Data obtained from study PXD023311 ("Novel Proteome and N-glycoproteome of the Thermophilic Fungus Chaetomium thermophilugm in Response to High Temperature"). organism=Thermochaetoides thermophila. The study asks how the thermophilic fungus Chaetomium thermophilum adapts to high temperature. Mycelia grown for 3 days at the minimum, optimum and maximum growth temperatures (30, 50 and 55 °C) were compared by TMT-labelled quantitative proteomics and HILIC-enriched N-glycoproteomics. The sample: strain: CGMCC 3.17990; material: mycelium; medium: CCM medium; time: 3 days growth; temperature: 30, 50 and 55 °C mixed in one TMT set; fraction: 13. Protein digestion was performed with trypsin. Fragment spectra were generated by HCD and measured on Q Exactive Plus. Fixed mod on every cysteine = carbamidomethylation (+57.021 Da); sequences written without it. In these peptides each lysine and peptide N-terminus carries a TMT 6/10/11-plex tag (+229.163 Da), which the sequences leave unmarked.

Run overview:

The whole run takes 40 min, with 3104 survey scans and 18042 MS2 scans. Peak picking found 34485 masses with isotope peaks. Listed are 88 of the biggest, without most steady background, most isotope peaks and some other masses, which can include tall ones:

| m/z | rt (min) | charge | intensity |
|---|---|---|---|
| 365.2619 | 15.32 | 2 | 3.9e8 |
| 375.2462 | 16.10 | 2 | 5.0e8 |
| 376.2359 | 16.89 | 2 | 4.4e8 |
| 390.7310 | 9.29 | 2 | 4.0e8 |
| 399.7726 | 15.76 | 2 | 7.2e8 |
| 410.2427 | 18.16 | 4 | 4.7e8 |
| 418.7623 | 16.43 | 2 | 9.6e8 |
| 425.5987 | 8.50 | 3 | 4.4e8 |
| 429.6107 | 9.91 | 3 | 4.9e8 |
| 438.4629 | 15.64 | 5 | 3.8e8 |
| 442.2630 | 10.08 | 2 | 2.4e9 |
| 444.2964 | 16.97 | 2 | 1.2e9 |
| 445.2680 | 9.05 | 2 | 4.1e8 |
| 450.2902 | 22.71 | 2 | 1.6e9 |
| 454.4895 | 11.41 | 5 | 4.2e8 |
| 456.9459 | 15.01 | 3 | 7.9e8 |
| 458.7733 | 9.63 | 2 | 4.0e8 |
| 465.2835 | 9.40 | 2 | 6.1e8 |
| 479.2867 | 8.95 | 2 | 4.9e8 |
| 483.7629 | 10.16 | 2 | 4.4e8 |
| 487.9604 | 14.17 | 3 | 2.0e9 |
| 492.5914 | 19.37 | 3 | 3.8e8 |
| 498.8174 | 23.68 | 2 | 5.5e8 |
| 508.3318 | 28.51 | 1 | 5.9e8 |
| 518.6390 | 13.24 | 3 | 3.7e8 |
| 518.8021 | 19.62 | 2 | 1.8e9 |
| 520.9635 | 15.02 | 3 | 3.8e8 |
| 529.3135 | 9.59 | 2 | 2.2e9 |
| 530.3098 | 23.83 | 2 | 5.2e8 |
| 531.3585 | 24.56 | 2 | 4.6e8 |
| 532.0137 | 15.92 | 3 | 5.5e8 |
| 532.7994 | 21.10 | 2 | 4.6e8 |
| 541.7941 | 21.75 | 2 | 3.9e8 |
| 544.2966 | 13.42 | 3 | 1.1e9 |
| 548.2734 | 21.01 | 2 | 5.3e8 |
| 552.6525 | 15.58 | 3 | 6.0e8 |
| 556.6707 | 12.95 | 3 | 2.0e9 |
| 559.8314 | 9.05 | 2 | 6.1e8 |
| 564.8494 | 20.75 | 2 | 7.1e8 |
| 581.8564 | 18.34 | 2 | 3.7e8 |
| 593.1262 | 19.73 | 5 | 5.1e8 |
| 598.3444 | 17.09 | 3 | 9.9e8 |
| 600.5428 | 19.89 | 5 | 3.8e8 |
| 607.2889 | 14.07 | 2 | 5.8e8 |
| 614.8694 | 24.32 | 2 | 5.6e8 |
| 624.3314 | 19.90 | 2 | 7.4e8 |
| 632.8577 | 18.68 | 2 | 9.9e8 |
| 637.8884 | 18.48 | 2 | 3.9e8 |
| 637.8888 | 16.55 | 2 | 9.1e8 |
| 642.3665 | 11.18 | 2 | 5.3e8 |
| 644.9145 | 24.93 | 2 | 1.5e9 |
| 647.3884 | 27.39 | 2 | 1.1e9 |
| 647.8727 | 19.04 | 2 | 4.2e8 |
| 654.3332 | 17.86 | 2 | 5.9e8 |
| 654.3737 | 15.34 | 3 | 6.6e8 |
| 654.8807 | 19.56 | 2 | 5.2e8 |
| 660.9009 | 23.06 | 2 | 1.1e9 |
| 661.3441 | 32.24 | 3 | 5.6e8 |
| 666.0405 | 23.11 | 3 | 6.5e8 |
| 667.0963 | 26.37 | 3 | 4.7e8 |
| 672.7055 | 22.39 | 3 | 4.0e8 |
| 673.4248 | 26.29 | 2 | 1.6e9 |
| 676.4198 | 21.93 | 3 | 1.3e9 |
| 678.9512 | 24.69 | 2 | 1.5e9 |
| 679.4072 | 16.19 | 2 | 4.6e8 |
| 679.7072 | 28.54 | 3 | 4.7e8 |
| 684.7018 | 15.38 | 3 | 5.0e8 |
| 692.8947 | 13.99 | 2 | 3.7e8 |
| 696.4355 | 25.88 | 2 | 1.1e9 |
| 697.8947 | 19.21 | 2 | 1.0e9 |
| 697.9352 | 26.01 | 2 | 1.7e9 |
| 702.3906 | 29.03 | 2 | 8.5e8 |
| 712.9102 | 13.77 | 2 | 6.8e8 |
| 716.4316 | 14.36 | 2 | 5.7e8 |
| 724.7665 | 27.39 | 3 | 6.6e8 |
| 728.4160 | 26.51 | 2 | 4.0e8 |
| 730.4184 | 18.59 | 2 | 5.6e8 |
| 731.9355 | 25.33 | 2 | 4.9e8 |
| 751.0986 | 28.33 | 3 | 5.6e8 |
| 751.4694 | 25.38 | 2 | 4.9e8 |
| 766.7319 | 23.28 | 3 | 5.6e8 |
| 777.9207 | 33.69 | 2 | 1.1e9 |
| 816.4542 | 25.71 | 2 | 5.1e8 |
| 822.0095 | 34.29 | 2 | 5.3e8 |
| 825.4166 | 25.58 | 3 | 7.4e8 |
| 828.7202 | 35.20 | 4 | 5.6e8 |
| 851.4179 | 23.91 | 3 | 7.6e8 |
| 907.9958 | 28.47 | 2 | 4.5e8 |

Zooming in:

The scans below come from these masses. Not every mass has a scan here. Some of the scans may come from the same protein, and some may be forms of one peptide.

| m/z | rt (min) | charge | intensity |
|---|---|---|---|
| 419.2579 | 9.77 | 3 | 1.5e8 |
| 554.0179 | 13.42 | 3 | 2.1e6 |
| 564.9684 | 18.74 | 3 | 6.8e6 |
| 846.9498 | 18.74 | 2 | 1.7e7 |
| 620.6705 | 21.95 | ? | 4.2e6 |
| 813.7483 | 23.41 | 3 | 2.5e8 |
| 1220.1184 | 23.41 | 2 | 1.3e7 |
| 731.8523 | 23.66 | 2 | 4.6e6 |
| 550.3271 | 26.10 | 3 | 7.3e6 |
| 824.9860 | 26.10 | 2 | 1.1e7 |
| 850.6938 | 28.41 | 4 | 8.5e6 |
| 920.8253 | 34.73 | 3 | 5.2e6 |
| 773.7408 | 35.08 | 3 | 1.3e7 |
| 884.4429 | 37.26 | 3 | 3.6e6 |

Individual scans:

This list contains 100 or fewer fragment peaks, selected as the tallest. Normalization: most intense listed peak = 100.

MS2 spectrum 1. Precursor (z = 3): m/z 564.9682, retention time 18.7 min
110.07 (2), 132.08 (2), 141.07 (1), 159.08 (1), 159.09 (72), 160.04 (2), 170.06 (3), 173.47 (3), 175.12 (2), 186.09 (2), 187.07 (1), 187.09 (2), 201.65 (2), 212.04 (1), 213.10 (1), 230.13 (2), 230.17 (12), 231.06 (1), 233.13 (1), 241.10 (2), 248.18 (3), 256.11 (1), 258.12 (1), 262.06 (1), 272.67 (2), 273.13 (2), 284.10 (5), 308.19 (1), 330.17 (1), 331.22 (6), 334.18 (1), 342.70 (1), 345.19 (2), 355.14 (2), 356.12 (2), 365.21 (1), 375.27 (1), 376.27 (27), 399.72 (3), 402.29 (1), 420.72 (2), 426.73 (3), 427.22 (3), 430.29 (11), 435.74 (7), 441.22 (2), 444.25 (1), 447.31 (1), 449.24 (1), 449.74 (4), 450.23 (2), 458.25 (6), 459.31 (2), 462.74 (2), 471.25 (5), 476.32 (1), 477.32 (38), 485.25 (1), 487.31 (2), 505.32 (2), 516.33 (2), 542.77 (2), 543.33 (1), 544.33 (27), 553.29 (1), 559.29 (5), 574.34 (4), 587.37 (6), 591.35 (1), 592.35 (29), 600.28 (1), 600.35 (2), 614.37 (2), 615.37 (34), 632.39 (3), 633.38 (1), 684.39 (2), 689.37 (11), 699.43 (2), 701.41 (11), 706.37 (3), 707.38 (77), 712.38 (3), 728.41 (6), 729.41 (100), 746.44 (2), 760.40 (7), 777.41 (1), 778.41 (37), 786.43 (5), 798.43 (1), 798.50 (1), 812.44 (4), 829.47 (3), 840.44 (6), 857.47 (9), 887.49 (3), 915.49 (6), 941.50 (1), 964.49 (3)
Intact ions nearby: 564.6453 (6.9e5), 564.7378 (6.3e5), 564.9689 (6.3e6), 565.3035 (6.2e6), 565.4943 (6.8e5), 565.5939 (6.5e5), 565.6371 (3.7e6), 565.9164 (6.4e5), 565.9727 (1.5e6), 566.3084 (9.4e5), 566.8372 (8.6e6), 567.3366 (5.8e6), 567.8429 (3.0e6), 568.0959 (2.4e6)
Fragment matches: 376.27: y1, 477.32: y2, 592.35: y3, 707.38: y4, 778.41: y5, 964.49: y6, 331.22: b1, 430.29: b2, 544.33: b3, 615.37: b4, 729.41: b5, 915.49: b6, 459.31: y2-H2O, 574.34: y3-H2O, 689.37: y4-H2O, 345.19: y4-H2O++, 760.40: y5-H2O, 712.38: b5-NH3, 402.29: a2, 516.33: a3, 587.37: a4, 701.41: a5, 887.49: a6, 559.29: precursor-NH3+++, 159.08: internal AD-CO, 186.09: internal NA, 187.07: internal AD, 230.13: internal WA-CO, 231.06: internal DD, 258.12: internal WA, 159.09: imm(W), 230.17: cleaved tag
Call: TVNANWADDTK
How sure: 99%

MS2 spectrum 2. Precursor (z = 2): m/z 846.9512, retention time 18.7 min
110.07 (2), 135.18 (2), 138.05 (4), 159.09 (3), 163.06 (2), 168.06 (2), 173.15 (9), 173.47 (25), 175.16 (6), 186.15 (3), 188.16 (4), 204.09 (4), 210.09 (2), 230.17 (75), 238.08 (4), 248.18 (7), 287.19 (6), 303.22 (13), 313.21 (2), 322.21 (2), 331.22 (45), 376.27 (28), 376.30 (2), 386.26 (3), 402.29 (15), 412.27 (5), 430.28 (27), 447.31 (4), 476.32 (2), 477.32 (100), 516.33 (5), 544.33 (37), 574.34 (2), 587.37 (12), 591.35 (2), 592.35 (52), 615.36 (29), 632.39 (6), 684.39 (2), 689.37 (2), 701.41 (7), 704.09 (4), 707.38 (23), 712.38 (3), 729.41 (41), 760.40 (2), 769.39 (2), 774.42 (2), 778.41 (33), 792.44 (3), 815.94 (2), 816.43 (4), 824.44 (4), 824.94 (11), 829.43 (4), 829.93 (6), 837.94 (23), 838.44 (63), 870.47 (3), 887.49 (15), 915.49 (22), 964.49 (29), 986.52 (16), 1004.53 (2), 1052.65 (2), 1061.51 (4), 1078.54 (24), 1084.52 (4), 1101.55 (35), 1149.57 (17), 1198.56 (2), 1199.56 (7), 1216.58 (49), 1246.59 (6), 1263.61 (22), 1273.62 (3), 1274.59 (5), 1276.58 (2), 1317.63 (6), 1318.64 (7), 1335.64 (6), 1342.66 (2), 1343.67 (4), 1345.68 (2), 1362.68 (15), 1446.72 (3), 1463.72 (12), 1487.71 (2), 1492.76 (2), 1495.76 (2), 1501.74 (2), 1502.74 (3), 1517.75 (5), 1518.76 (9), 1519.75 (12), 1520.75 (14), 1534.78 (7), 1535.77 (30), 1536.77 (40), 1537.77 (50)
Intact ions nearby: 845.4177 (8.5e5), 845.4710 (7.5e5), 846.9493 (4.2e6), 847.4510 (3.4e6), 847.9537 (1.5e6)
Same neutral mass as scan 1, in a different charge state and at about the same time. Shared peaks include scan 1's b5, b6, y1, y2, y3, y4, y5 and y6.
Fragment matches: 376.27: y1, 477.32: y2, 592.35: y3, 707.38: y4, 778.41: y5, 964.49: y6, 1078.54: y7, 1149.57: y8, 1263.61: y9, 1362.68: y10, 331.22: b1, 430.28: b2, 544.33: b3, 615.36: b4, 729.41: b5, 915.49: b6, 986.52: b7, 1101.55: b8, 1216.58: b9, 1317.63: b10, 574.34: y3-H2O, 689.37: y4-H2O, 760.40: y5-H2O, 1061.51: y7-NH3, 1246.59: y9-NH3, 412.27: b2-H2O, 712.38: b5-NH3, 1084.52: b8-NH3, 1198.56: b9-H2O, 1199.56: b9-NH3, 303.22: a1, 402.29: a2, 516.33: a3, 587.37: a4, 701.41: a5, 887.49: a6, 837.94: precursor-H2O++, 838.44: precursor-NH3++, 159.09: imm(W), 230.17: cleaved tag, 1318.64: b10 M+1
Call: TVNANWADDTK
How sure: 99%

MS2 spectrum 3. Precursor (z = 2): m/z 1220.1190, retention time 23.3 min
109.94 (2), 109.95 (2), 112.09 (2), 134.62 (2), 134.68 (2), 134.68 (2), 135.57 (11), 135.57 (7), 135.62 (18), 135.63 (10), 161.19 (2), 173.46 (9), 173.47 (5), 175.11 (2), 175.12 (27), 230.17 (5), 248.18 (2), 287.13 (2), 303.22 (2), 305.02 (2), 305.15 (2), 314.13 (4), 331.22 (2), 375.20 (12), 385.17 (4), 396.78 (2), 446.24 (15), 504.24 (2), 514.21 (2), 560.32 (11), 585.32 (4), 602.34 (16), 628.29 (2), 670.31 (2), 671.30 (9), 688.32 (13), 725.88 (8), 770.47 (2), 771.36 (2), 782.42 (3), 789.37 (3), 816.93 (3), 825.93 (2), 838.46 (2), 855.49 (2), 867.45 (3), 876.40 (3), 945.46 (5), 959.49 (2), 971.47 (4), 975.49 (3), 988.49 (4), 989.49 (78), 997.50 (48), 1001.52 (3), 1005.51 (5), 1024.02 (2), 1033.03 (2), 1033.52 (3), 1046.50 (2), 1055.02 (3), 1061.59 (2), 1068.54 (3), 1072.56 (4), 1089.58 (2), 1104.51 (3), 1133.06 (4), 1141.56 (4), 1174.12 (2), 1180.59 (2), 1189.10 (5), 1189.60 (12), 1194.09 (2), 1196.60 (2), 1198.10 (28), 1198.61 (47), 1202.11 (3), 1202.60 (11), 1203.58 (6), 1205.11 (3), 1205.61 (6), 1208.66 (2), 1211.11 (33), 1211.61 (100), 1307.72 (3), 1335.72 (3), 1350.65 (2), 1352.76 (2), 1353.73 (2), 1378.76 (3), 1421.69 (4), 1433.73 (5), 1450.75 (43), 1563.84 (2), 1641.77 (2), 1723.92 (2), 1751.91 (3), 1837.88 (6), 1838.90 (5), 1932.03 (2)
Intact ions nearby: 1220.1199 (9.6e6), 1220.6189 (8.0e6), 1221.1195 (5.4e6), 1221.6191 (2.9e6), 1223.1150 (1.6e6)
Fragment matches: 175.12: y1, 375.20: y3, 504.24: y4, 688.32: y6, 789.37: y7, 876.40: y8, 989.49: y9, 1104.51: y10, 1203.58: y11, 1350.65: y12, 1421.69: y13, 1641.77: y15, 1837.88: y17, 997.50: y18++, 1055.02: y19++, 331.22: b1, 446.24: b2, 602.34: b3, 855.49: b6, 1089.58: b8, 1335.72: b10, 1450.75: b11, 725.88: b11++, 1563.84: b12, 782.42: b12++, 825.93: b13++, 1751.91: b14, 1033.03: b17++, 1068.54: b18++, 1133.06: b19++, 287.13: y2-NH3, 670.31: y6-H2O, 671.30: y6-NH3, 771.36: y7-H2O, 971.47: y9-H2O, 988.49: y18-H2O++, 1046.50: y19-NH3++, 585.32: b3-NH3, 838.46: b6-NH3, 1001.52: b7-NH3, 1072.56: b8-NH3, 1433.73: b11-NH3, 816.93: b13-H2O++, 867.45: b14-H2O++, 959.49: b16-H2O++, 1024.02: b17-H2O++, 303.22: a1, 1061.59: a8, 1307.72: a10, 1723.92: a14, 1211.11: precursor-H2O++, 1211.61: precursor-NH3++, 314.13: internal PSE, 385.17: internal PSEA, 514.21: internal PSEAE, 112.09: imm(R-NH3), 230.17: cleaved tag
Call: TDRPVGYAFVDLSTPSEAER
How sure: 99%

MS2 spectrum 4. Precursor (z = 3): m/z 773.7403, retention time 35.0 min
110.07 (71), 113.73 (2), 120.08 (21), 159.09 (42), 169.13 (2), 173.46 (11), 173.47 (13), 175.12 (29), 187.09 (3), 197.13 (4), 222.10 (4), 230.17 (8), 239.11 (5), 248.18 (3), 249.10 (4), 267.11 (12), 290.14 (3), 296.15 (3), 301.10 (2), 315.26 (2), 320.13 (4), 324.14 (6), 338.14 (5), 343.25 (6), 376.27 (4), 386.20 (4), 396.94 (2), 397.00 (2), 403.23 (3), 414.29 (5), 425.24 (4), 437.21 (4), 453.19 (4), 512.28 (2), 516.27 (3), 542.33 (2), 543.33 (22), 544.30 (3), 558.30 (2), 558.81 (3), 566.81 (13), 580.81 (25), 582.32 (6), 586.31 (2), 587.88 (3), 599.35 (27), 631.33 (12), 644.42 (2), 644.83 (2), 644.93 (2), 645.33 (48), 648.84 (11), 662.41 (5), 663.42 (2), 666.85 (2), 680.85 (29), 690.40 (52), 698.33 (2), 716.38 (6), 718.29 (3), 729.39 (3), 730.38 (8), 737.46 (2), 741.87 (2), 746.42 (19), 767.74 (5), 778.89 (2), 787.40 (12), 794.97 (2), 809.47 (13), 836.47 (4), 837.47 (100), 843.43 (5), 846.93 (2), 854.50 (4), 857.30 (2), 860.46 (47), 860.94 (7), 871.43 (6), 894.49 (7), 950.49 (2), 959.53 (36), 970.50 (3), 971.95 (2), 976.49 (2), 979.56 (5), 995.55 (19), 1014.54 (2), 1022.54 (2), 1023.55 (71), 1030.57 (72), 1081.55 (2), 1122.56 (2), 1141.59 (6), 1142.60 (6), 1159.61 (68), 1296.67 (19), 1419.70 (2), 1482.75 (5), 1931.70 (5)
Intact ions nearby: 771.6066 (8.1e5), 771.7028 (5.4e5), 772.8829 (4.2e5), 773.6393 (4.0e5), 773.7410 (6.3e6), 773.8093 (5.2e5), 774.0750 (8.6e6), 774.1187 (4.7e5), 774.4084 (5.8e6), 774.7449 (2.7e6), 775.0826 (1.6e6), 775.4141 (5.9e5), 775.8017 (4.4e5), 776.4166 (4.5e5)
Fragment matches: 175.12: y1, 290.14: y2, 403.23: y3, 599.35: y5, 746.42: y6, 860.46: y7, 959.53: y8, 1030.57: y9, 1159.61: y10, 1296.67: y11, 648.84: y11++, 1482.75: y12, 741.87: y12++, 343.25: b1, 414.29: b2, 543.33: b3, 690.40: b4, 837.47: b5, 1023.55: b6, 580.81: b7++, 645.33: b8++, 680.85: b9++, 730.38: b10++, 787.40: b11++, 860.94: b12++, 386.20: y3-NH3, 582.32: y5-NH3, 729.39: y6-NH3, 843.43: y7-NH3, 1141.59: y10-H2O, 1142.60: b7-H2O, 778.89: b11-NH3++, 950.49: b14-NH3++, 315.26: a1, 662.41: a4, 809.47: a5, 995.55: a6, 767.74: precursor-H2O+++, 169.13: internal PV-CO, 197.13: internal PV, 239.11: internal HE-CO, 249.10: internal HE-H2O, 267.11: internal HE, 296.15: internal WH-CO, 320.13: internal HEA-H2O, 324.14: internal WH, 338.14: internal HEA, 425.24: internal PVID, 437.21: internal HEAV, 453.19: internal WHE, 110.07: imm(H), 120.08: imm(F), 159.09: imm(W), 230.17: cleaved tag
Call: LAEFFWHEAVNFPVIDR
How sure: 99%

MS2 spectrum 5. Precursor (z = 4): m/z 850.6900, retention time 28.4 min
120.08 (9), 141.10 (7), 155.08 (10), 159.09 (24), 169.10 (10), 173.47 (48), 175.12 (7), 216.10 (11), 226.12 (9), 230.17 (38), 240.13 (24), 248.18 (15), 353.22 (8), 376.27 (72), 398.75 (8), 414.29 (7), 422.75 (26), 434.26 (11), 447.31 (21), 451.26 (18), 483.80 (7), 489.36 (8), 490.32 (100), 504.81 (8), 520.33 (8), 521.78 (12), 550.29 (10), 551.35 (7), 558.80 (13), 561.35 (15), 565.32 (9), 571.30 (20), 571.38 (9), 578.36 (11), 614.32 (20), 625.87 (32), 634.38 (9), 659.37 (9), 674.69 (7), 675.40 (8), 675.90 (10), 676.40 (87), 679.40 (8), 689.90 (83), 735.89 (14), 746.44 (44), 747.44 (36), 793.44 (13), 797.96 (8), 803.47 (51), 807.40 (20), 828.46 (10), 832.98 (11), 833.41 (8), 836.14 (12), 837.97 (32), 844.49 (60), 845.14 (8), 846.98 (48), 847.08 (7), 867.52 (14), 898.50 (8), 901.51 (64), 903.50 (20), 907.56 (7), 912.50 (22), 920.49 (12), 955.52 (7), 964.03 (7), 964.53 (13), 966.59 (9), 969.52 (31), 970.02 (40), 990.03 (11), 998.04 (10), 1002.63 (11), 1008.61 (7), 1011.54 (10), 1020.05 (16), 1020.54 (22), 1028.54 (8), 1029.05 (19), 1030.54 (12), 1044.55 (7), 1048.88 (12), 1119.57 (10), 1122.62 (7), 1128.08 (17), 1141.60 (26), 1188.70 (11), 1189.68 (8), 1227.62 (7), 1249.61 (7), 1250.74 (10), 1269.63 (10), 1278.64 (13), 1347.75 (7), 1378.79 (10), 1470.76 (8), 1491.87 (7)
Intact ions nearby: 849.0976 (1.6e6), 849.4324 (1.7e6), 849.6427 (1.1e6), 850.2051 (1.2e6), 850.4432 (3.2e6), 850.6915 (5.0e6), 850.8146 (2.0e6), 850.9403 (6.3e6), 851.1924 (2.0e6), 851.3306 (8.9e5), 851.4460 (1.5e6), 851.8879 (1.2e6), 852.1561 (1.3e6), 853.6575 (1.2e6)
Fragment matches: no assignments
Call: unassigned

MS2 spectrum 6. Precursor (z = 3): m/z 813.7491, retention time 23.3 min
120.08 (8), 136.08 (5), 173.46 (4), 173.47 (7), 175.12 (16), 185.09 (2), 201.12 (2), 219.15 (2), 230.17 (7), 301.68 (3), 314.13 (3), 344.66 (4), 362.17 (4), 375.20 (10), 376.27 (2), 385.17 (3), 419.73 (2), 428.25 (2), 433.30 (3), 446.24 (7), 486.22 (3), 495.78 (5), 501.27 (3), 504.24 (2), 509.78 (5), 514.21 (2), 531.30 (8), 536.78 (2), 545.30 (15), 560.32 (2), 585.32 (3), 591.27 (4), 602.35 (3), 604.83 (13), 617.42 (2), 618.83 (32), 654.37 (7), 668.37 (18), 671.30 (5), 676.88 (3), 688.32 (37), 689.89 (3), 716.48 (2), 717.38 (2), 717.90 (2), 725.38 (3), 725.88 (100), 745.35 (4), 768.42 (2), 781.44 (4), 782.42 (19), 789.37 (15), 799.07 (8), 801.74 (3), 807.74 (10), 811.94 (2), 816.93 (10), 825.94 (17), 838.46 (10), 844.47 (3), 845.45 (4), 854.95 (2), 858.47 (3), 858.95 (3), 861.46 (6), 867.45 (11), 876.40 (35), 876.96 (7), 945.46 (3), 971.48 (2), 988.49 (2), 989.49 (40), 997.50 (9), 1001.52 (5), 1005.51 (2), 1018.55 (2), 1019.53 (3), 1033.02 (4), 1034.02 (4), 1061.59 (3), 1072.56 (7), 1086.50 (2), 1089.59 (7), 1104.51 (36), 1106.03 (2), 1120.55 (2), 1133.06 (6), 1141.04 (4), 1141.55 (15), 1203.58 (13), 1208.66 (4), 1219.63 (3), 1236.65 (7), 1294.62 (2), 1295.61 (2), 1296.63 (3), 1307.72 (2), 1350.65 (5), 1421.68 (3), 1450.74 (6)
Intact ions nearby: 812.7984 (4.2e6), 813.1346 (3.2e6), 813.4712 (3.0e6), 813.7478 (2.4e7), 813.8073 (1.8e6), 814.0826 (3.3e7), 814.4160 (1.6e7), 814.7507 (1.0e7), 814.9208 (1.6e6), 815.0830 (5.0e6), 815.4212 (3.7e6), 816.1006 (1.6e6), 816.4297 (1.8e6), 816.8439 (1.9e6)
The same neutral mass as scan 3, at another charge and at about the same time. The peaks in common include scan 3's y7, y8, y9, y10, y11, y12, y13 and y18++.
Fragment matches: 175.12: y1, 375.20: y3, 504.24: y4, 591.27: y5, 688.32: y6, 344.66: y6++, 789.37: y7, 876.40: y8, 989.49: y9, 1104.51: y10, 1203.58: y11, 1350.65: y12, 1421.68: y13, 997.50: y18++, 446.24: b2, 602.35: b3, 301.68: b3++, 428.25: b6++, 1018.55: b7, 509.78: b7++, 1089.59: b8, 545.30: b8++, 1236.65: b9, 618.83: b9++, 668.37: b10++, 1450.74: b11, 725.88: b11++, 782.42: b12++, 825.94: b13++, 1033.02: b17++, 1133.06: b19++, 671.30: y6-NH3, 971.48: y9-H2O, 1086.50: y10-H2O, 988.49: y18-H2O++, 585.32: b3-NH3, 781.44: b5-NH3, 838.46: b6-NH3, 419.73: b6-NH3++, 1001.52: b7-NH3, 501.27: b7-NH3++, 1072.56: b8-NH3, 536.78: b8-NH3++, 1219.63: b9-NH3, 816.93: b13-H2O++, 867.45: b14-H2O++, 1061.59: a8, 1208.66: a9, 807.74: precursor-H2O+++, 185.09: internal PS, 201.12: internal LS, 314.13: internal PSE, 362.17: internal FVD, 385.17: internal PSEA, 514.21: internal PSEAE, 120.08: imm(F), 136.08: imm(Y), 230.17: cleaved tag
Call: TDRPVGYAFVDLSTPSEAER
How sure: 99%

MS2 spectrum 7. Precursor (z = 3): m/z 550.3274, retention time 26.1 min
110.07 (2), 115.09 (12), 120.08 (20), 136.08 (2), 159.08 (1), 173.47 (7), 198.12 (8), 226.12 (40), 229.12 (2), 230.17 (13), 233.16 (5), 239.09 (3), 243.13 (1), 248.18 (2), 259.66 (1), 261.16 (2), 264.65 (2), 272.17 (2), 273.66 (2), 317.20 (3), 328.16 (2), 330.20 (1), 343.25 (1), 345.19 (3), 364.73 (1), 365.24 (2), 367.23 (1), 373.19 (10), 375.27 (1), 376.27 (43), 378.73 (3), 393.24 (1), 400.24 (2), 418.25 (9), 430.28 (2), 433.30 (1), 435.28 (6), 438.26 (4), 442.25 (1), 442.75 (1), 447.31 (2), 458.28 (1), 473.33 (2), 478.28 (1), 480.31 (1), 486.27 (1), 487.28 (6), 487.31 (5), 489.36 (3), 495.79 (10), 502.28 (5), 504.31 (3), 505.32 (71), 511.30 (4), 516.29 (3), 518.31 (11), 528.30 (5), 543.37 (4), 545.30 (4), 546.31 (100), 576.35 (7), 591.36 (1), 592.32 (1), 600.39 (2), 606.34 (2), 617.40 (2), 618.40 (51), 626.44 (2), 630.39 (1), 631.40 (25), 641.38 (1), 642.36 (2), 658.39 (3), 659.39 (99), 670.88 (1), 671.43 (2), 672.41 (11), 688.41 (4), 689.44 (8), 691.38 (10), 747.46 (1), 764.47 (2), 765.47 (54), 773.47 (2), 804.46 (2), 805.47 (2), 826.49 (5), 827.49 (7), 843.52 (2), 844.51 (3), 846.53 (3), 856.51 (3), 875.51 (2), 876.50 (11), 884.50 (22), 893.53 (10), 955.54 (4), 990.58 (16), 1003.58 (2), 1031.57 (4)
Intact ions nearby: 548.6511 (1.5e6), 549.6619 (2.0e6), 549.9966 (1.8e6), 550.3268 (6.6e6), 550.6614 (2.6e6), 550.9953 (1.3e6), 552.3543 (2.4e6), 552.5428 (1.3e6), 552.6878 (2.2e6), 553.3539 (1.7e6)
Fragment matches: 376.27: y1, 505.32: y2, 618.40: y3, 765.47: y4, 893.53: y5, 990.58: y6, 495.79: y6++, 317.20: b1, 418.25: b2, 546.31: b3, 659.39: b4, 884.50: b6, 1031.57: b7, 487.31: y2-H2O, 600.39: y3-H2O, 747.46: y4-H2O, 875.51: y5-H2O, 876.50: y5-NH3, 438.26: y5-H2O++, 487.28: y6-NH3++, 400.24: b2-H2O, 528.30: b3-H2O, 641.38: b4-H2O, 642.36: b4-NH3, 518.31: a3, 631.40: a4, 856.51: a6, 1003.58: a7, 198.12: internal PQ-CO, 226.12: internal PQ, 233.16: internal FL-CO, 243.13: internal LE, 261.16: internal FL, 373.19: internal PQF, 486.27: internal IPQF, 120.08: imm(F), 230.17: cleaved tag
Call: STQIPQFLEK
How sure: 99%

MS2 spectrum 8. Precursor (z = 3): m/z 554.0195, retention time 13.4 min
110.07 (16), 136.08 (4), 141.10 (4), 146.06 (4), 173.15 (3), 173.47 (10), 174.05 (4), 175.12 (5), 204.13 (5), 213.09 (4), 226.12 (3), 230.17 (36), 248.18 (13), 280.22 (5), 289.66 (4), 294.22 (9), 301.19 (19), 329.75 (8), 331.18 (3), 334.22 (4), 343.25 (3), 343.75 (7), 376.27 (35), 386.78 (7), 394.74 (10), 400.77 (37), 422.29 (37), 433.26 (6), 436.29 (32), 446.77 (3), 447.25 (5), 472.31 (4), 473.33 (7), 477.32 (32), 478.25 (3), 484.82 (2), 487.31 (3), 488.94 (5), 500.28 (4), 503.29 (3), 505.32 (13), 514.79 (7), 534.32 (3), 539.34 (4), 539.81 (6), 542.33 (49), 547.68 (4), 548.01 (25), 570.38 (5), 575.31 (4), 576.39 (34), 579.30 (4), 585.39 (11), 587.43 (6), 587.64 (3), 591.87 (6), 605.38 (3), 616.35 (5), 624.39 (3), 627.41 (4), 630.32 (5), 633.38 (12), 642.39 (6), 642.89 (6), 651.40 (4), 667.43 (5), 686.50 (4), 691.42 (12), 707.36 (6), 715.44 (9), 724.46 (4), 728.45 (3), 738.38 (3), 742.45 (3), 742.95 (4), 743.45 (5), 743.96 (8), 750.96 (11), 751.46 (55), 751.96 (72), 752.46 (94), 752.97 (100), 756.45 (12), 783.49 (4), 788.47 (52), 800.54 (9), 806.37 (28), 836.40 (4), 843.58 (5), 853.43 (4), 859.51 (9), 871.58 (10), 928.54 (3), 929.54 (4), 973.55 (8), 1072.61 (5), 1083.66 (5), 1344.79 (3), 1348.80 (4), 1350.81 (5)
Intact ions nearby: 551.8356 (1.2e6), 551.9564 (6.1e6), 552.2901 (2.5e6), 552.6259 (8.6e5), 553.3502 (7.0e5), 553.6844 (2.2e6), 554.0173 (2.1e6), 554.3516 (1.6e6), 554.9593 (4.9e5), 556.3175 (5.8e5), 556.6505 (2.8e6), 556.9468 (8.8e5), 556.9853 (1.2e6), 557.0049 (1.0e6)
Fragment matches: 376.27: y1, 477.32: y2, 576.39: y3, 691.42: y4, 788.47: y5, 394.74: y5++, 859.51: y6, 973.55: y7, 1072.61: y8, 587.43: b1, 294.22: b1++, 686.50: b2, 343.75: b2++, 800.54: b3, 400.77: b3++, 871.58: b4, 436.29: b4++, 484.82: b5++, 1083.66: b6, 542.33: b6++, 591.87: b7++, 642.39: b8++, 633.38: b8-H2O++, 843.58: a4, 547.68: precursor-H2O+++, 548.01: precursor-NH3+++, 230.17: cleaved tag, 642.89: b8++ M+1
Call: KVNAPDVTK isolated at M+1
How sure: 99%

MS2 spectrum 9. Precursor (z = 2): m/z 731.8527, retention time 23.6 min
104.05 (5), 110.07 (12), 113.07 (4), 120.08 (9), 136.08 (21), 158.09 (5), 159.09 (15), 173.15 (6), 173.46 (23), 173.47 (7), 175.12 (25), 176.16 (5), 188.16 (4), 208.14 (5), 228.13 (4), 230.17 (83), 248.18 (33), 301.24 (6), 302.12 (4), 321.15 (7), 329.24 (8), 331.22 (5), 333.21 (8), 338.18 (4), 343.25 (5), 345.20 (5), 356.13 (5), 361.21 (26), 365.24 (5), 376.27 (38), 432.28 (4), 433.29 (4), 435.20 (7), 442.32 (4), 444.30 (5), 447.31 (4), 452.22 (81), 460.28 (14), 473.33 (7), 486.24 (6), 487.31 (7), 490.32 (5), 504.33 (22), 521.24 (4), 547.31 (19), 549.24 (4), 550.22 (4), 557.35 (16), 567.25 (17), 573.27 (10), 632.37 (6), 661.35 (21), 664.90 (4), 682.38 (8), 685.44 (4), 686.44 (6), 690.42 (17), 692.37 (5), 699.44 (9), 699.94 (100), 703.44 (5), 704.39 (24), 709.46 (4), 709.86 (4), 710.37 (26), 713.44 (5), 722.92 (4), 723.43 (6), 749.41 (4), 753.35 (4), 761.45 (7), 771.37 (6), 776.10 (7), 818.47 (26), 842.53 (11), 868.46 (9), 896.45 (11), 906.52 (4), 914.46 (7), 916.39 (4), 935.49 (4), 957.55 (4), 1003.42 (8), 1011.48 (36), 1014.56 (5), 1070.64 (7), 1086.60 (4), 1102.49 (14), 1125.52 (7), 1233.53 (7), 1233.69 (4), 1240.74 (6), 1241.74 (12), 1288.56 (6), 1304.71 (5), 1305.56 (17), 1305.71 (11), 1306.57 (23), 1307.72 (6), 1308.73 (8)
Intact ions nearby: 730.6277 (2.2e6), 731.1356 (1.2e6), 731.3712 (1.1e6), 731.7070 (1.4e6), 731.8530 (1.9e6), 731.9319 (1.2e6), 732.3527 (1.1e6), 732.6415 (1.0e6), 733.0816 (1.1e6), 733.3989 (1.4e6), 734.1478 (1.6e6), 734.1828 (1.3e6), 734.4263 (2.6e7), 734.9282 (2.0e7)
Fragment matches: 175.12: y1, 338.18: y2, 452.22: y3, 567.25: y4, 916.39: y6, 1003.42: y7, 1102.49: y8, 361.21: b1, 460.28: b2, 547.31: b3, 710.37: b4, 896.45: b5, 1011.48: b6, 1125.52: b7, 158.09: y1-NH3, 321.15: y2-NH3, 435.20: y3-NH3, 549.24: y4-H2O, 550.22: y4-NH3, 692.37: b4-H2O, 333.21: a1, 432.28: a2, 682.38: a4, 868.46: a5, 104.05: imm(M), 136.08: imm(Y), 159.09: imm(W), 230.17: cleaved tag
Call: MVSYWN(+0.98)NYR
How sure: 99%

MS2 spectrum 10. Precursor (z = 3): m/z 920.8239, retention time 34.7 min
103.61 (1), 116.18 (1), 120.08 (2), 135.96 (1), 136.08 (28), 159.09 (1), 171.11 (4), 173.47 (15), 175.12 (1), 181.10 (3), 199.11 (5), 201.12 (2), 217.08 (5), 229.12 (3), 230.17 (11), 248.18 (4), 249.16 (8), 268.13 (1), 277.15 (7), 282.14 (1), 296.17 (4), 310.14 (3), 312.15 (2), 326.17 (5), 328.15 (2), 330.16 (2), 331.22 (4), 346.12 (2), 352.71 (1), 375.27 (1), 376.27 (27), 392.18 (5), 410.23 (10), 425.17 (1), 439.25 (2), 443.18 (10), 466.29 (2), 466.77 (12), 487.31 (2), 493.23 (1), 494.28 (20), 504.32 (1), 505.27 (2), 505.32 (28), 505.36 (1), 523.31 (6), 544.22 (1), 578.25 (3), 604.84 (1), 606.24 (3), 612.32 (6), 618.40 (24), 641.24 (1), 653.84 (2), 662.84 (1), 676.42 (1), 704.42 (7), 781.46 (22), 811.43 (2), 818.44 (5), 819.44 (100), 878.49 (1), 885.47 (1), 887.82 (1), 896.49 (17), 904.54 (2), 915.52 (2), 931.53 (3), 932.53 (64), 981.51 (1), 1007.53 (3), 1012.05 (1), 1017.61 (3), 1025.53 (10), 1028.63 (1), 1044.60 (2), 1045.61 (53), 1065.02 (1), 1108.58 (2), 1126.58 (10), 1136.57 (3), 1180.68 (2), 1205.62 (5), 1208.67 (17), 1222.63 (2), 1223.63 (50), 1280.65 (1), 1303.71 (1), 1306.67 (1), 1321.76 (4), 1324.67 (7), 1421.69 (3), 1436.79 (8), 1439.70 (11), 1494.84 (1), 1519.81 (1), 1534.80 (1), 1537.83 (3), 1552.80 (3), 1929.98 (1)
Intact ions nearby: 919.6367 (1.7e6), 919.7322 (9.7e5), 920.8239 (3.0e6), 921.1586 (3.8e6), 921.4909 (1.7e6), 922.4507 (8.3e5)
Fragment matches: 376.27: y1, 505.32: y2, 618.40: y3, 781.46: y4, 896.49: y5, 1025.53: y6, 1126.58: y7, 1223.63: y8, 612.32: y8++, 1324.67: y9, 662.84: y9++, 1439.70: y10, 1552.80: y11, 331.22: b1, 494.28: b2, 704.42: b4, 819.44: b5, 932.53: b6, 1045.61: b7, 1208.67: b8, 1321.76: b9, 1436.79: b10, 1537.83: b11, 487.31: y2-H2O, 1007.53: y6-H2O, 1108.58: y7-H2O, 1205.62: y8-H2O, 1306.67: y9-H2O, 653.84: y9-H2O++, 1421.69: y10-H2O, 1519.81: b11-H2O, 466.29: a2, 904.54: a6, 1017.61: a7, 1180.68: a8, 171.11: internal TP-CO, 181.10: internal TP-H2O, 199.11: internal TP, 201.12: internal ID-CO, 217.08: internal DT, 229.12: internal ID, 249.16: internal LY-CO, 277.15: internal LY, 310.14: internal PTE-H2O, 312.15: internal LDT-H2O, 326.17: internal PID, 328.15: internal PTE, 330.16: internal LDT, 346.12: internal TED, 392.18: internal YLD, 439.25: internal PIDI, 443.18: internal PTED, 493.23: internal YLDT, 606.24: internal PTEDY, 136.08: imm(Y), 230.17: cleaved tag
Call: TYPIDILYLDTPTEDYLEK
How sure: 99%

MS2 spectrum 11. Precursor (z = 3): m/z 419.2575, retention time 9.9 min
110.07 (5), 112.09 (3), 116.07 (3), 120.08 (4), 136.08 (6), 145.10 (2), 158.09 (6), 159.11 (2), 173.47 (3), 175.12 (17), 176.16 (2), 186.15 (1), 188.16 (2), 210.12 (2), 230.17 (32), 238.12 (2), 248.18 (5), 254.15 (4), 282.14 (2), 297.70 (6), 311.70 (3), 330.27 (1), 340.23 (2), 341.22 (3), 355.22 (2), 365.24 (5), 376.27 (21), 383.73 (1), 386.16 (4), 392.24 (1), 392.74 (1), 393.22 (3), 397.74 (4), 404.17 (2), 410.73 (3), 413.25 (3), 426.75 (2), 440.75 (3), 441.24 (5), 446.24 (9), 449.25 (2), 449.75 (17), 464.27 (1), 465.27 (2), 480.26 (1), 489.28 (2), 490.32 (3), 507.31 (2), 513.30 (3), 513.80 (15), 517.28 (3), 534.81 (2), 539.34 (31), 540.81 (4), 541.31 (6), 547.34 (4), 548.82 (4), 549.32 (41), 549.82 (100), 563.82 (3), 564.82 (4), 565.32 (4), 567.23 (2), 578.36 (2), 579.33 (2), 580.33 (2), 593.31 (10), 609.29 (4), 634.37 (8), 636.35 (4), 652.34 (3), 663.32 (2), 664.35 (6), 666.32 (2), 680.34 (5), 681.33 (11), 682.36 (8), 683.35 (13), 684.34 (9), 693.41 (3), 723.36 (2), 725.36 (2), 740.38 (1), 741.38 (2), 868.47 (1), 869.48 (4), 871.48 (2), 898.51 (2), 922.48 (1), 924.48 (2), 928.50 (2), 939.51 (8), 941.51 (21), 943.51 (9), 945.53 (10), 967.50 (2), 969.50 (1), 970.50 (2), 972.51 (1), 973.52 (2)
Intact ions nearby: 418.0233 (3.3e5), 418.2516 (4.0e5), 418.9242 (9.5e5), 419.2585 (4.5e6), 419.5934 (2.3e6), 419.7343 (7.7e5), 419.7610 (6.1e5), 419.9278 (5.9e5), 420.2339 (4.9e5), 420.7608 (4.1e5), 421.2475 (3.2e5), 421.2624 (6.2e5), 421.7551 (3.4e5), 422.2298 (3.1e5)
Fragment matches: no assignments
Call: no reliable match

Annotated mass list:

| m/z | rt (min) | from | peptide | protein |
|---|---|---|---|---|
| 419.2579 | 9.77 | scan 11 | unassigned | - |
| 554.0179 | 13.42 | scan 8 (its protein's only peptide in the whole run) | KVNAPDVTK isolated at M+1 | C3H1-type domain-containing protein (G0SE68) (rests on one peptide) |
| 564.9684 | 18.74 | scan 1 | TVNANWADDTK | Metalloprotease MEP1-like protein (G0SEK4) |
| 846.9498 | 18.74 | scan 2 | TVNANWADDTK | Metalloprotease MEP1-like protein (G0SEK4) |
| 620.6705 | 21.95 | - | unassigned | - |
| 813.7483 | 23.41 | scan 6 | TDRPVGYAFVDLSTPSEAER | RRM domain-containing protein (G0S6C7) |
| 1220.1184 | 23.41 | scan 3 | TDRPVGYAFVDLSTPSEAER | RRM domain-containing protein (G0S6C7) |
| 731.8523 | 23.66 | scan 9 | MVSYWN(+0.98)NYR | Metalloprotease MEP1-like protein (G0SEK4) |
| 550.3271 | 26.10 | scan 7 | STQIPQFLEK | RNA helicase (G0RZD6) |
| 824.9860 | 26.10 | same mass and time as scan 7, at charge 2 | STQIPQFLEK | RNA helicase (G0RZD6) |
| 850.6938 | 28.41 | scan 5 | unassigned | - |
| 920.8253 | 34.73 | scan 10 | TYPIDILYLDTPTEDYLEK | RNA helicase (G0RZD6) |
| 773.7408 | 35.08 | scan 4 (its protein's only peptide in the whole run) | LAEFFWHEAVNFPVIDR | CBS domain-containing protein (G0SB51) (rests on one peptide) |
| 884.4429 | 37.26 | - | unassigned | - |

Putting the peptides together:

- Scans 1, 2 and 9: 2 peptides of Metalloprotease MEP1-like protein (CTHT_0064060, G0SEK4, Chaetomium thermophilum). These scans cover residues 122-132 and 281-289 of its 292 residues.
- Scans 7 and 10: 2 peptides of RNA helicase (CTHT_0002590, G0RZD6, Chaetomium thermophilum). These scans cover residues 51-60 and 216-234 of its 672 residues.